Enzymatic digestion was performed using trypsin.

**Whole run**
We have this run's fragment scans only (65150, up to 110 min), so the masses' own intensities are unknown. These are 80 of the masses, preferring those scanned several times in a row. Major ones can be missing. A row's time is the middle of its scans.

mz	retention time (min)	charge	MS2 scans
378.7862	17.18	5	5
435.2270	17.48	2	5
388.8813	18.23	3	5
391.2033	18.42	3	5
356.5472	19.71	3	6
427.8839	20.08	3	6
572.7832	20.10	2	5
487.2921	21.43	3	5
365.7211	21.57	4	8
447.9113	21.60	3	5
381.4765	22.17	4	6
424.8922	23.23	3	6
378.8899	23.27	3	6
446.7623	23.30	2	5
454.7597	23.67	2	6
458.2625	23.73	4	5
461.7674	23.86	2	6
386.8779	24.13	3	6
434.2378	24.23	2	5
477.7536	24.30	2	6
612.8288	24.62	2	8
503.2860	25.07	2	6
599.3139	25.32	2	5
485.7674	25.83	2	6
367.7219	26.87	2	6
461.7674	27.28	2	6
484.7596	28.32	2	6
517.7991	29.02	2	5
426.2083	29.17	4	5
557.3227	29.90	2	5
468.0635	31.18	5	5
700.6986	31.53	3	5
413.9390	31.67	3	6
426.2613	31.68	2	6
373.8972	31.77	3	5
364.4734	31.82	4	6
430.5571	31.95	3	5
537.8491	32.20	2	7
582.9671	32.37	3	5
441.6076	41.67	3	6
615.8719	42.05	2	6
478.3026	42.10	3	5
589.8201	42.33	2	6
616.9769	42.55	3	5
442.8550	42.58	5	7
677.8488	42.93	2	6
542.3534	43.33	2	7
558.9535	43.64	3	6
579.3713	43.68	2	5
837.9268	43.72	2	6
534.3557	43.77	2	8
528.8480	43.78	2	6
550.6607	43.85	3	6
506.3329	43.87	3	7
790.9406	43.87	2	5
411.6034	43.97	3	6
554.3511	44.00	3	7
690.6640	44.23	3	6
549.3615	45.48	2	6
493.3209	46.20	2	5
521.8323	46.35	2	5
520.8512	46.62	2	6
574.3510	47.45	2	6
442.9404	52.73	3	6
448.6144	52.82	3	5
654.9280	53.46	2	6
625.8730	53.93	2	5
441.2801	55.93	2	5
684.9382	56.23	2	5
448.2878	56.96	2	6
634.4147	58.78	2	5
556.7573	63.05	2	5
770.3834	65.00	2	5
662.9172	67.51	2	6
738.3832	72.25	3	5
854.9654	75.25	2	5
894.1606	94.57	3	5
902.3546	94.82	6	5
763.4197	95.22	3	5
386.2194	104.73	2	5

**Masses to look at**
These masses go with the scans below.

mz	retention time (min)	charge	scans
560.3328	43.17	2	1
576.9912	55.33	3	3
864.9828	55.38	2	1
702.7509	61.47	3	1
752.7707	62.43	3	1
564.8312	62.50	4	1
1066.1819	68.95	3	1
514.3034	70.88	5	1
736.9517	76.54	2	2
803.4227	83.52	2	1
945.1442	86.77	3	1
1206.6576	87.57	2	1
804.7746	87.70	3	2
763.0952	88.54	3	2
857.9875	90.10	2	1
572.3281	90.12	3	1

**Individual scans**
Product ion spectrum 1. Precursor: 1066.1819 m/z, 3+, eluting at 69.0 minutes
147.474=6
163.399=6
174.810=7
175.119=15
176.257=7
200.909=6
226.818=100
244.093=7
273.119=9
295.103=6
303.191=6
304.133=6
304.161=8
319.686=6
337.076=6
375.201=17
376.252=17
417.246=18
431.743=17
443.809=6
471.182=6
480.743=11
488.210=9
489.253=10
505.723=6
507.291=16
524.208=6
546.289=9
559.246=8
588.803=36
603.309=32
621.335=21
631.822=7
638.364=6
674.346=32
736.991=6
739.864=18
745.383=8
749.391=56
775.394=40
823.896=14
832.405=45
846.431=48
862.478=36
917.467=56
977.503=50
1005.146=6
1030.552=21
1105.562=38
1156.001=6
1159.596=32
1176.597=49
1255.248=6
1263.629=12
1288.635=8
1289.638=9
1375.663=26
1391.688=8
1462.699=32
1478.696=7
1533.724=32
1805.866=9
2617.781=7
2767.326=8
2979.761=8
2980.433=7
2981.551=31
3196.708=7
Fragment matches: 175.119 is y1 +R, 304.161 is y2 +E, 417.246 is y3 +I, 546.289 is y4 +E, 603.309 is y5 +G, 674.346 is y6 +A, 775.394 is y7 +T, 846.431 is y8 +A, 917.467 is y9 +A, 1030.552 is y10 +I, 1159.596 is y11 +E, 1288.635 is y12 +E, 1375.663 is y13 +S, 1462.699 is y14 +S, 1533.724 is y15 +A, 376.252 is b1 +[TMTpro]-A, 507.291 is b2 +M, 621.335 is b3 +N, 749.391 is b4 +Q, 862.478 is b5 +L, 977.503 is b6 +D, 1105.562 is b7 +Q, 1176.597 is b8 +A, 1263.629 is b9 +S, 1391.688 is b10 +Q, 244.093 is internal DQ, 273.119 is internal SNA, 1289.638 is y12 M+1
Call: [TMTpro]-AMNQLDQASQSNAASSEEIAATAGEIER - 99%

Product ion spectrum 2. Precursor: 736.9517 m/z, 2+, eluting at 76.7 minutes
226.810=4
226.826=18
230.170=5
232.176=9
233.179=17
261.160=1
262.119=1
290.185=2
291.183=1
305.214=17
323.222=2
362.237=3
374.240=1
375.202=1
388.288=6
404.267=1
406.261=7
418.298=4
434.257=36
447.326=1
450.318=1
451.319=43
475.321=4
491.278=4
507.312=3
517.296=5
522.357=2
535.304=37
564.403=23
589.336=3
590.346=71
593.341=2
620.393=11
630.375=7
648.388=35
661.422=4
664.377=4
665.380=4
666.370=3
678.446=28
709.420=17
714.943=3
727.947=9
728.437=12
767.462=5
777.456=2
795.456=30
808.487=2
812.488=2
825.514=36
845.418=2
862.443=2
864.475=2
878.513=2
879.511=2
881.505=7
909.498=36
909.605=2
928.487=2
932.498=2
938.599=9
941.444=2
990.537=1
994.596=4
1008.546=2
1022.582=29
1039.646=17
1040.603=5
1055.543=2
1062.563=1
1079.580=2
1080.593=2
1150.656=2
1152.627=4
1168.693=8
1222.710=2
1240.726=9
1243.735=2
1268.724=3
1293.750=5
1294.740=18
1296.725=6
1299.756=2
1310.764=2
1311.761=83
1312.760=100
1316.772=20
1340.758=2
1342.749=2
Fragment matches: 451.319 is y1 +K[TMTpro], 564.403 is y2 +L, 678.446 is y3 +N, 825.514 is y4 +F, 938.599 is y5 +I, 1039.646 is y6 +T, 434.257 is b1 +[TMTpro]-E, 535.304 is b2 +T, 648.388 is b3 +I, 795.456 is b4 +F, 909.498 is b5 +N, 1022.582 is b6 +L, 661.422 is y3-NH3, 808.487 is y4-NH3, 517.296 is b2-H2O, 630.375 is b3-H2O, 406.261 is a1, 507.312 is a2, 620.393 is a3, 767.462 is a4, 881.505 is a5, 727.947 is precursor-H2O 2+, 728.437 is precursor-NH3 2+, 261.160 is internal IF, 262.119 is internal FN, 375.202 is internal IFN, 305.214 is intact tag
Call: [TMTpro]-ETIFNLK[TMTpro] - 99%

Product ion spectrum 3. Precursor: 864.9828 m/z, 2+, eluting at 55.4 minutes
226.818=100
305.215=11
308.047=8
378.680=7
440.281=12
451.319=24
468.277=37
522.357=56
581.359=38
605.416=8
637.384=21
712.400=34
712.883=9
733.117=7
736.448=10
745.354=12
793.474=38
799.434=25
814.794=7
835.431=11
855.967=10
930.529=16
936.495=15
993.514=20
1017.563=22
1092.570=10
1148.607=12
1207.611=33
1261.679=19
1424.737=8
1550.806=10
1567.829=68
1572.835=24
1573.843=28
Fragment matches: 451.319 is y1 +K[TMTpro], 522.357 is y2 +A, 637.384 is y3 +D, 736.448 is y4 +V, 793.474 is y5 +G, 930.529 is y6 +H, 1017.563 is y7 +S, 1148.607 is y8 +M, 1261.679 is y9 +L, 468.277 is b1 +[TMTpro]-Y, 581.359 is b2 +L, 712.400 is b3 +M, 799.434 is b4 +S, 936.495 is b5 +H, 993.514 is b6 +G, 1207.611 is b8 +VD, 440.281 is a1, 305.215 is intact tag
Call: [TMTpro]-YLMSHGVDAK[TMTpro] - 99%

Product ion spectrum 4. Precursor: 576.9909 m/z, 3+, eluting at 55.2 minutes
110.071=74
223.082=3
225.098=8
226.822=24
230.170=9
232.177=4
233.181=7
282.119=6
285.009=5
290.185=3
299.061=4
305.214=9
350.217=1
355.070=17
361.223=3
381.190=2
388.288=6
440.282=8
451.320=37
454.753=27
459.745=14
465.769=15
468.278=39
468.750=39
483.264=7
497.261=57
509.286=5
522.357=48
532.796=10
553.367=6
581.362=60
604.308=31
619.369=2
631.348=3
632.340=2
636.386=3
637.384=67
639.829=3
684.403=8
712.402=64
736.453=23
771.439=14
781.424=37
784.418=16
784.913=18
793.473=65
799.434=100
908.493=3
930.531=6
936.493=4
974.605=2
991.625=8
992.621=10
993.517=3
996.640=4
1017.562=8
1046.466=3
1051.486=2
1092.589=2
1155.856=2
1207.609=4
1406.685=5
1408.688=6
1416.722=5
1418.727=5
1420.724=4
The same neutral mass as scan 3, in a different charge state and at about the same time. Shared peaks include scan 3's b8, y1, y2, y3, y4, y5, y6 and y7.
Fragment matches: 451.320 is y1 +K[TMTpro], 522.357 is y2 +A, 637.384 is y3 +D, 736.453 is y4 +V, 793.473 is y5 +G, 930.531 is y6 +H, 465.769 is y6 2+, 1017.562 is y7 +S, 509.286 is y7 2+, 631.348 is y9 2+ +LM, 468.278 is b1 +[TMTpro]-Y, 581.362 is b2 +L, 712.402 is b3 +M, 799.434 is b4 +S, 936.493 is b5 +H, 468.750 is b5 2+, 993.517 is b6 +G, 497.261 is b6 2+, 1092.589 is b7 +V, 1207.609 is b8 +D, 604.308 is b8 2+, 639.829 is b9 2+ +A, 619.369 is y3-H2O, 781.424 is b4-H2O, 459.745 is b5-H2O 2+, 440.282 is a1, 553.367 is a2, 684.403 is a3, 771.439 is a4, 908.493 is a5, 225.098 is internal SH, 282.119 is internal SHG, 381.190 is internal SHGV, 110.071 is imm H, 305.214 is intact tag
Call: [TMTpro]-YLMSHGVDAK[TMTpro] - 99%

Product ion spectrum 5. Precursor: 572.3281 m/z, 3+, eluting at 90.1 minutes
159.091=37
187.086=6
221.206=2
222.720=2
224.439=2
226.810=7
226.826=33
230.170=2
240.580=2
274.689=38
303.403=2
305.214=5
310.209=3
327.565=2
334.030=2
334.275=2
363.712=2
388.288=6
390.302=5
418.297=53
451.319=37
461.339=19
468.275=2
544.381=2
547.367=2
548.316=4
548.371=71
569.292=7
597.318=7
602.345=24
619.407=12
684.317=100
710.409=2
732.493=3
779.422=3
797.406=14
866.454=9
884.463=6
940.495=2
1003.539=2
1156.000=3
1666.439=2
Fragment matches: 451.319 is y1 +K[TMTpro], 548.371 is y2 +P, 274.689 is y2 2+, 619.407 is y3 +A, 310.209 is y3 2+, 732.493 is y4 +L, 418.297 is b1 +[TMTpro]-L, 569.292 is b2 +C[Trioxidation], 684.317 is b3 +D, 797.406 is b4 +L, 390.302 is a1, 159.091 is imm W, 305.214 is intact tag
Call: [TMTpro]-LC[Trioxidation]DLWLAPK[TMTpro] - 90%

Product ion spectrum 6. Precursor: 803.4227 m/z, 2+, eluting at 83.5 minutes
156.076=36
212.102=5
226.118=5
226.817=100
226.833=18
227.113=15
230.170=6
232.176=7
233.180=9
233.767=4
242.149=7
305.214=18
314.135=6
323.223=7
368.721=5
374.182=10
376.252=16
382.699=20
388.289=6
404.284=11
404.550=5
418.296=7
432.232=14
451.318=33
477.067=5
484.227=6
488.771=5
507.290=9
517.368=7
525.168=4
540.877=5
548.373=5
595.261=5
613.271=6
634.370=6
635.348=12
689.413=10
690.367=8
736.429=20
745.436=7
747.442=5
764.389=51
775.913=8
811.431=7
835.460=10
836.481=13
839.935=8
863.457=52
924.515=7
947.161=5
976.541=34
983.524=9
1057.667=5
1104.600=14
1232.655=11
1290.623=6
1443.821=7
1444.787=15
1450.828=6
Fragment matches: 156.076 is y1 +H, 227.113 is y2 +A, 374.182 is y3 +F, 376.252 is b1 +[TMTpro]-A, 507.290 is b2 +M, 635.348 is b3 +Q, 764.389 is b4 +E, 863.457 is b5 +V, 976.541 is b6 +L, 1104.600 is b7 +Q, 1232.655 is b8 +Q, 484.227 is y4-H2O, 613.271 is y5-NH3, 835.460 is a5, 305.214 is intact tag
Call: [TMTpro]-AMQEVLQQFAH - 99%

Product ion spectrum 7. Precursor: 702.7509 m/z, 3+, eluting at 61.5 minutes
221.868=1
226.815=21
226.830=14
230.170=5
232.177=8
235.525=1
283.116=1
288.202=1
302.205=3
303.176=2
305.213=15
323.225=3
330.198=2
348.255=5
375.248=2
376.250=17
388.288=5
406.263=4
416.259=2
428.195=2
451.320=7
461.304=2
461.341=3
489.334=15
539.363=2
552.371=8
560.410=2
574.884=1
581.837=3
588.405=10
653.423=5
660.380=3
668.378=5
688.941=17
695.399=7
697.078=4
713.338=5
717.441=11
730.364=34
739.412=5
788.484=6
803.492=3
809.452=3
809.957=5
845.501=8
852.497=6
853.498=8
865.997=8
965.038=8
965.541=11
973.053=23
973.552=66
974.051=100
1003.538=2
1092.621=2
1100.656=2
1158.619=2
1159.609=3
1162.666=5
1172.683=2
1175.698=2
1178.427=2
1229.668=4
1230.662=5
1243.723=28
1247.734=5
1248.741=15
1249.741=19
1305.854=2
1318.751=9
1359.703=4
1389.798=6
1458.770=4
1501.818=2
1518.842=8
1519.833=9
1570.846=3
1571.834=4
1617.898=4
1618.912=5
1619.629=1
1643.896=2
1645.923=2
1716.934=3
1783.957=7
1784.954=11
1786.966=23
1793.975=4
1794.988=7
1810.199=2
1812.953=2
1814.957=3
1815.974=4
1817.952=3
Fragment matches: 303.176 is y3 +GAR, 416.259 is y4 +L, 730.364 is y7 +PC[Carbamidomethyl]G, 1162.666 is y8 +K[TMTpro], 581.837 is y8 2+, 1318.751 is y10 +GV, 1389.798 is y11 +A, 695.399 is y11 2+, 1518.842 is y12 +E, 1617.898 is y13 +V, 809.452 is y13 2+, 865.997 is y14 2+ +L, 376.250 is b1 +[TMTpro]-A, 489.334 is b2 +L, 588.405 is b3 +V, 717.441 is b4 +E, 788.484 is b5 +A, 845.501 is b6 +G, 688.941 is b8 2+ +VK[TMTpro], 713.338 is y7-NH3, 1501.818 is y12-NH3, 348.255 is a1, 461.341 is a2, 560.410 is a3, 697.078 is precursor-NH3 3+, 428.195 is internal PC[Carbamidomethyl]GL, 305.213 is intact tag, 809.957 is y13 2+ M+1, 1519.833 is y12 M+1, 1618.912 is y13 M+1
Call: [TMTpro]-ALVEAGVK[TMTpro]PC[Carbamidomethyl]GLGAR - 99%

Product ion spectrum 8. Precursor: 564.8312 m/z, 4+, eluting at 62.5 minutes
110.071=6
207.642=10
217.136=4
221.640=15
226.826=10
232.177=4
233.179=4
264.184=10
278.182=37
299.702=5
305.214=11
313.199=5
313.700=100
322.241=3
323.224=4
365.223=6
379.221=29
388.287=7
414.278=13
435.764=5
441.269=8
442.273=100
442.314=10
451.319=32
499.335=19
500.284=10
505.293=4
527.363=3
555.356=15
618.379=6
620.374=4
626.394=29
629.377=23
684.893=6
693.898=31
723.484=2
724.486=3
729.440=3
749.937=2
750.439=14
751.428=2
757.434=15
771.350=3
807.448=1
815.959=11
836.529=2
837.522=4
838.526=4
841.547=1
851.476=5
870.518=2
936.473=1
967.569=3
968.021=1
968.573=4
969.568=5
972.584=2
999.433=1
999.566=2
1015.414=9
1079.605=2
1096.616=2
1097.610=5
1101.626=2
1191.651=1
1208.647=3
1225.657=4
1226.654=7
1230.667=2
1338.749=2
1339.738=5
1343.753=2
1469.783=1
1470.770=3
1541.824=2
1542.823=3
Fragment matches: 451.319 is y1 +K[TMTpro], 442.314 is y2 2+ +K[TMTpro], 499.335 is y3 2+ +N, 629.377 is y5 2+ +EM, 693.898 is y6 2+ +E, 750.439 is y7 2+ +L, 815.959 is y8 2+ +M, 851.476 is y9 2+ +A, 442.273 is b1 +[TMTpro]-H, 221.640 is b1 2+, 555.356 is b2 +I, 278.182 is b2 2+, 626.394 is b3 +A, 313.700 is b3 2+, 757.434 is b4 +M, 379.221 is b4 2+, 870.518 is b5 +L, 435.764 is b5 2+, 999.566 is b6 +E, 500.284 is b6 2+, 620.374 is y5-H2O 2+, 684.893 is y6-H2O 2+, 807.448 is y8-NH3 2+, 414.278 is a1, 527.363 is a2, 729.440 is a4, 110.071 is imm H, 305.214 is intact tag
Call: [TMTpro]-HIAMLEEMNK[TMTpro]K[TMTpro] - 99%

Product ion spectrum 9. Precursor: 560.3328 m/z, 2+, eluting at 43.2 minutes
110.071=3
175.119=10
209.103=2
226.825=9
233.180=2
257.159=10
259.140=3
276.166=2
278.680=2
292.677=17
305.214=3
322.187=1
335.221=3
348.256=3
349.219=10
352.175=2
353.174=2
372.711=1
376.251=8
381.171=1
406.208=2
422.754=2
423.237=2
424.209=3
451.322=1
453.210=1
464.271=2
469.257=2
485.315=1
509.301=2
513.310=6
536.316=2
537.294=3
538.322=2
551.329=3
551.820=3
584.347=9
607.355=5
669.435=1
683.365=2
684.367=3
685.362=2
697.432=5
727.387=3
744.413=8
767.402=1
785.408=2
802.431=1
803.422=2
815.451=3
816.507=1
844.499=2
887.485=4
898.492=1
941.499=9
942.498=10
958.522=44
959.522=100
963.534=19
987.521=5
Fragment matches: 175.119 is y1 +R, 276.166 is y2 +T, 423.237 is y3 +F, 536.316 is y4 +L, 607.355 is y5 +A, 744.413 is y6 +H, 372.711 is y6 2+, 376.251 is b1 +[TMTpro]-A, 513.310 is b2 +H, 584.347 is b3 +A, 697.432 is b4 +L, 349.219 is b4 2+, 844.499 is b5 +F, 422.754 is b5 2+, 259.140 is y2-NH3, 406.208 is y3-NH3, 727.387 is y6-NH3, 464.271 is b6-H2O 2+, 348.256 is a1, 485.315 is a2, 669.435 is a4, 816.507 is a5, 551.329 is precursor-H2O 2+, 551.820 is precursor-NH3 2+, 322.187 is internal HAL, 469.257 is internal HALF, 110.071 is imm H, 305.214 is intact tag
Call: [TMTpro]-AHALFTR - 99%

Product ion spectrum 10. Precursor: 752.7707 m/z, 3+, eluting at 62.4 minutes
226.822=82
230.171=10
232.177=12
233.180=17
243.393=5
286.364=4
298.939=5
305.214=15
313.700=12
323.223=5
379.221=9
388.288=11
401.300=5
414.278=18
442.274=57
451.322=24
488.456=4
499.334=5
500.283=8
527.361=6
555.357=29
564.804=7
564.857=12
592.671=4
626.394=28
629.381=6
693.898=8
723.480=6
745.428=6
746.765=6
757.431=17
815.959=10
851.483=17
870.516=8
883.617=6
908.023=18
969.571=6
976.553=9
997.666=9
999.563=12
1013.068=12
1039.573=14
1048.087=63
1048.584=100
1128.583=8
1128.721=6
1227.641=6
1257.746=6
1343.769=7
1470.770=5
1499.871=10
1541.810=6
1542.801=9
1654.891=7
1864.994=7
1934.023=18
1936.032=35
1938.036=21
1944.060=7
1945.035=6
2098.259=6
Same neutral mass as scan 8, at another charge and at about the same time. The peaks in common include that scan's b6, b6 2+, y1, y3 2+, y5 2+, y6 2+, y8 2+ and y9 2+.
Fragment matches: 451.322 is y1 +K[TMTpro], 883.617 is y2 +K[TMTpro], 997.666 is y3 +N, 499.334 is y3 2+, 564.857 is y4 2+ +M, 1257.746 is y5 +E, 629.381 is y5 2+, 693.898 is y6 2+ +E, 1499.871 is y7 +L, 815.959 is y8 2+ +M, 851.483 is y9 2+ +A, 908.023 is y10 2+ +I, 442.274 is b1 +[TMTpro]-H, 555.357 is b2 +I, 626.394 is b3 +A, 313.700 is b3 2+, 757.431 is b4 +M, 379.221 is b4 2+, 870.516 is b5 +L, 999.563 is b6 +E, 500.283 is b6 2+, 564.804 is b7 2+ +E, 414.278 is a1, 527.361 is a2, 746.765 is precursor-H2O 3+, 305.214 is intact tag
Call: [TMTpro]-HIAMLEEMNK[TMTpro]K[TMTpro] - 99%

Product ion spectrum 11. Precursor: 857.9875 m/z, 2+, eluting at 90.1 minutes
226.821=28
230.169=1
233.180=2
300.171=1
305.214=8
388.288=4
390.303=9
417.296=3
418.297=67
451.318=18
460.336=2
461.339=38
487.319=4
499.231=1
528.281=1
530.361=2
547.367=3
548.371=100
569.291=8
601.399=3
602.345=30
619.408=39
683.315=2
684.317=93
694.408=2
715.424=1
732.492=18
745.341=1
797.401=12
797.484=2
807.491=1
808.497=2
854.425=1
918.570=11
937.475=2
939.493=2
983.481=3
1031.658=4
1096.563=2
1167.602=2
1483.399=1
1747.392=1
Same neutral mass as scan 5, at another charge and at about the same time. The peaks in common include that scan's b1, b2, b3, b4, y1, y2, y3 and y4.
Fragment matches: 451.318 is y1 +K[TMTpro], 548.371 is y2 +P, 619.408 is y3 +A, 732.492 is y4 +L, 918.570 is y5 +W, 1031.658 is y6 +L, 418.297 is b1 +[TMTpro]-L, 569.291 is b2 +C[Trioxidation], 684.317 is b3 +D, 797.401 is b4 +L, 983.481 is b5 +W, 1096.563 is b6 +L, 1167.602 is b7 +A, 530.361 is y2-H2O, 601.399 is y3-H2O, 390.303 is a1, 300.171 is internal LW, 528.281 is internal DLWL, 305.214 is intact tag
Call: [TMTpro]-LC[Trioxidation]DLWLAPK[TMTpro] - 90%

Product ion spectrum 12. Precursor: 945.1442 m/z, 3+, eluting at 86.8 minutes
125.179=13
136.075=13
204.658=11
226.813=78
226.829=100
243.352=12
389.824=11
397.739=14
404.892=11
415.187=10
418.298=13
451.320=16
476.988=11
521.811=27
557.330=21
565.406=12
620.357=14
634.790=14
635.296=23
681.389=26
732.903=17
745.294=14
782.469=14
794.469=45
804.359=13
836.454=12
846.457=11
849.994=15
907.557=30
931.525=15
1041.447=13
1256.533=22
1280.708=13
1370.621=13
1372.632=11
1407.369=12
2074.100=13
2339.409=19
Fragment matches: 635.296 is y5, 1041.447 is y8 +YNE, 1256.533 is y10 +QS, 681.389 is b3 +[TMTpro]-VNY, 794.469 is b4 +L, 907.557 is b5 +L, 136.075 is imm Y
Call: [TMTpro]-VNYLLLSGDNALQSYNEPMTMR - 90%

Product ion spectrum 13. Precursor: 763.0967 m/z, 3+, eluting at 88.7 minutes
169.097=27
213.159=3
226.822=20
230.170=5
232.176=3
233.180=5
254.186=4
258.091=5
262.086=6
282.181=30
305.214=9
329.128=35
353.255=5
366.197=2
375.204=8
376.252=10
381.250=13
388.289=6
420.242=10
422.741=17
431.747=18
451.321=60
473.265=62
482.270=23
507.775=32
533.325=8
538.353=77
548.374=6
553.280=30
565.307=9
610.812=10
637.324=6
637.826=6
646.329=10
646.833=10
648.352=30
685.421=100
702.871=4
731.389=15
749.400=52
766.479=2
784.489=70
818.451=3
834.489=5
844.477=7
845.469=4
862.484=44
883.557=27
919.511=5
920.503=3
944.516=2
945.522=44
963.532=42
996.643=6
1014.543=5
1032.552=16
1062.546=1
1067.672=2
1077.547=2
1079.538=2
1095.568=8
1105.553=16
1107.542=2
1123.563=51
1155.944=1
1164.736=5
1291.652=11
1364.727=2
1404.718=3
Fragment matches: 451.321 is y1 +K[TMTpro], 538.353 is y2 +S, 685.421 is y3 +F, 784.489 is y4 +V, 883.557 is y5 +V, 996.643 is y6 +L, 1067.672 is y7 +A, 1164.736 is y8 +P, 420.242 is b1 +[TMTpro]-D, 533.325 is b2 +I, 648.352 is b3 +D, 749.400 is b4 +T, 862.484 is b5 +L, 963.532 is b6 +T, 1123.563 is b7 +C[Carbamidomethyl], 1291.652 is b9 +PA, 766.479 is y4-H2O, 731.389 is b4-H2O, 844.477 is b5-H2O, 945.522 is b6-H2O, 1105.553 is b7-H2O, 834.489 is a5, 1095.568 is a7, 169.097 is internal PA, 213.159 is internal LV, 258.091 is internal C[Carbamidomethyl]P, 262.086 is internal TC[Carbamidomethyl], 282.181 is internal PAL, 329.128 is internal C[Carbamidomethyl]PA, 381.250 is internal PALV, 305.214 is intact tag
Call: [TMTpro]-DIDTLTC[Carbamidomethyl]PALVVFSK[TMTpro] - 99%

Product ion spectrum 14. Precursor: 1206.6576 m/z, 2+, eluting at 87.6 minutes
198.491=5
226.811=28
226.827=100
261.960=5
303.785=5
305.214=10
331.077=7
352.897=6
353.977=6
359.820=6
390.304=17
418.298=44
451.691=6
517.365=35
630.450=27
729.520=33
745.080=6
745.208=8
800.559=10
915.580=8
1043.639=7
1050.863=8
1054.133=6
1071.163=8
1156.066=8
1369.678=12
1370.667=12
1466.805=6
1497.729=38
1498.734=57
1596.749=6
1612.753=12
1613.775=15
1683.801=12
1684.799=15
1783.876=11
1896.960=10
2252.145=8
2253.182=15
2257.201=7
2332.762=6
Fragment matches: 1369.678 is y12, 1497.729 is y14 +GA, 1612.753 is y15 +N[Deamidated], 1683.801 is y16 +A, 418.298 is b1 +[TMTpro]-I, 517.365 is b2 +V, 630.450 is b3 +I, 729.520 is b4 +V, 800.559 is b5 +A, 915.580 is b6 +N[Deamidated], 1043.639 is b8 +GA, 390.304 is a1, 305.214 is intact tag, 1498.734 is y14 M+1, 1684.799 is y16 M+1
Call: [TMTpro]-IVIVAN[Deamidated]GAPYGSESLFNSLR - 90%

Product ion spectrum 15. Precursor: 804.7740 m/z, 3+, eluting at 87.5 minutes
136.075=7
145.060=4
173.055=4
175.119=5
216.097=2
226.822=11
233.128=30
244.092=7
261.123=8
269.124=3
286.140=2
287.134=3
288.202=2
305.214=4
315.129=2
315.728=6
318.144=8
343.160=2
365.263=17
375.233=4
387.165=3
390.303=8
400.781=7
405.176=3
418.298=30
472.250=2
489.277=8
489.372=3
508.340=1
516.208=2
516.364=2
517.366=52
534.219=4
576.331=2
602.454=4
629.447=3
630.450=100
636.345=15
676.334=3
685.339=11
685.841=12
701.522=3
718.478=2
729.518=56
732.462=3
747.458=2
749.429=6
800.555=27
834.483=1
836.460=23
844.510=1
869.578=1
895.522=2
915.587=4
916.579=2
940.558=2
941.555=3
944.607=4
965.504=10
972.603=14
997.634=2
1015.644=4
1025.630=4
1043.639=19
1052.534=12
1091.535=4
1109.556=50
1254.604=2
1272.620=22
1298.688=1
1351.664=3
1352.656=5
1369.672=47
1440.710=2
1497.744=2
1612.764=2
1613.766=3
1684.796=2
The same neutral mass as scan 14, at another charge and at about the same time. Shared peaks include that scan's b3, b4, b5, b6, b8, y12, y14 and y15.
Fragment matches: 175.119 is y1 +R, 288.202 is y2 +L, 375.233 is y3 +S, 489.277 is y4 +N, 636.345 is y5 +F, 749.429 is y6 +L, 836.460 is y7 +S, 965.504 is y8 +E, 1052.534 is y9 +S, 1109.556 is y10 +G, 1272.620 is y11 +Y, 1369.672 is y12 +P, 685.339 is y12 2+, 1440.710 is y13 +A, 1497.744 is y14 +G, 1612.764 is y15 +N[Deamidated], 418.298 is b1 +[TMTpro]-I, 517.366 is b2 +V, 630.450 is b3 +I, 729.518 is b4 +V, 800.555 is b5 +A, 915.587 is b6 +N[Deamidated], 972.603 is b7 +G, 1043.639 is b8 +A, 472.250 is y4-NH3, 1254.604 is y11-H2O, 1351.664 is y12-H2O, 1352.656 is y12-NH3, 676.334 is y12-H2O 2+, 1025.630 is b8-H2O, 390.303 is a1, 489.372 is a2, 602.454 is a3, 701.522 is a4, 944.607 is a7, 1015.644 is a8, 145.060 is internal GS, 173.055 is internal N[Deamidated]G, 233.128 is internal PY-CO, 244.092 is internal AN[Deamidated]G, 261.123 is internal PY, 286.140 is internal VAN[Deamidated], 315.129 is internal AN[Deamidated]GA, 318.144 is internal PYG, 343.160 is internal VAN[Deamidated]G, 405.176 is internal PYGS, 534.219 is internal PYGSE, 136.075 is imm Y, 305.214 is intact tag, 685.841 is y12 2+ M+1, 1613.766 is y15 M+1
Call: [TMTpro]-IVIVAN[Deamidated]GAPYGSESLFNSLR - 99%

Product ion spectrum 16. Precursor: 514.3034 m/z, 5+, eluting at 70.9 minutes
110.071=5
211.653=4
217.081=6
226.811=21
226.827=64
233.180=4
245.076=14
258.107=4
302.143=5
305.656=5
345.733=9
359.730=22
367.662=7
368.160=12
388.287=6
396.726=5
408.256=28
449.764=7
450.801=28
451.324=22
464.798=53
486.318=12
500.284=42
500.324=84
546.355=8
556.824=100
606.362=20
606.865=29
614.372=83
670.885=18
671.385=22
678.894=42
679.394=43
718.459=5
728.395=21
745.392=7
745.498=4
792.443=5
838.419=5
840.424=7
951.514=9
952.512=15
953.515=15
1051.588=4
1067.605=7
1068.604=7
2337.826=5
Fragment matches: 449.764 is y5 2+, 500.284 is y6 2+ +T, 556.824 is y7 2+ +I, 606.362 is y8 2+ +V, 670.885 is y9 2+ +E, 728.395 is y10 2+ +D, 718.459 is b4, 359.730 is b4 2+, 408.256 is b5 2+ +P, 464.798 is b6 2+ +I, 614.372 is b9 2+ +ALD, 678.894 is b10 2+ +E, 217.081 is internal DE-CO, 245.076 is internal DE, 110.071 is imm H, 606.865 is y8 2+ M+1, 671.385 is y9 2+ M+1, 679.394 is b10 2+ M+1
Call: [TMTpro]-RGSLPIALDEVITD[Dehydrated]GHK[TMTpro]R - 65%; alternatively [TMTpro]-RGSLPIALDEVIT[Dehydrated]DGHK[TMTpro]R - 20%
Localization is not certain.

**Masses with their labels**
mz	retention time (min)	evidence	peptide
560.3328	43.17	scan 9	[TMTpro]-AHALFTR
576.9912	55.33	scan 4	[TMTpro]-YLMSHGVDAK[TMTpro]
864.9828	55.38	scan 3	[TMTpro]-YLMSHGVDAK[TMTpro]
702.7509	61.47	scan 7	[TMTpro]-ALVEAGVK[TMTpro]PC[Carbamidomethyl]GLGAR
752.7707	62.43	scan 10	[TMTpro]-HIAMLEEMNK[TMTpro]K[TMTpro]
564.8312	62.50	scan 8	[TMTpro]-HIAMLEEMNK[TMTpro]K[TMTpro]
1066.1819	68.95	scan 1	[TMTpro]-AMNQLDQASQSNAASSEEIAATAGEIER
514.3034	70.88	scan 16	[TMTpro]-RGSLPIALDEVITD[Dehydrated]GHK[TMTpro]R (site uncertain)
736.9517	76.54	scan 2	[TMTpro]-ETIFNLK[TMTpro]
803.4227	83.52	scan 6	[TMTpro]-AMQEVLQQFAH
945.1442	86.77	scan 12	[TMTpro]-VNYLLLSGDNALQSYNEPMTMR
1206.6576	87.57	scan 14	[TMTpro]-IVIVAN[Deamidated]GAPYGSESLFNSLR
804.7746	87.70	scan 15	[TMTpro]-IVIVAN[Deamidated]GAPYGSESLFNSLR
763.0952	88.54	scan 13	[TMTpro]-DIDTLTC[Carbamidomethyl]PALVVFSK[TMTpro]
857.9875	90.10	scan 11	[TMTpro]-LC[Trioxidation]DLWLAPK[TMTpro]
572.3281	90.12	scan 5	[TMTpro]-LC[Trioxidation]DLWLAPK[TMTpro]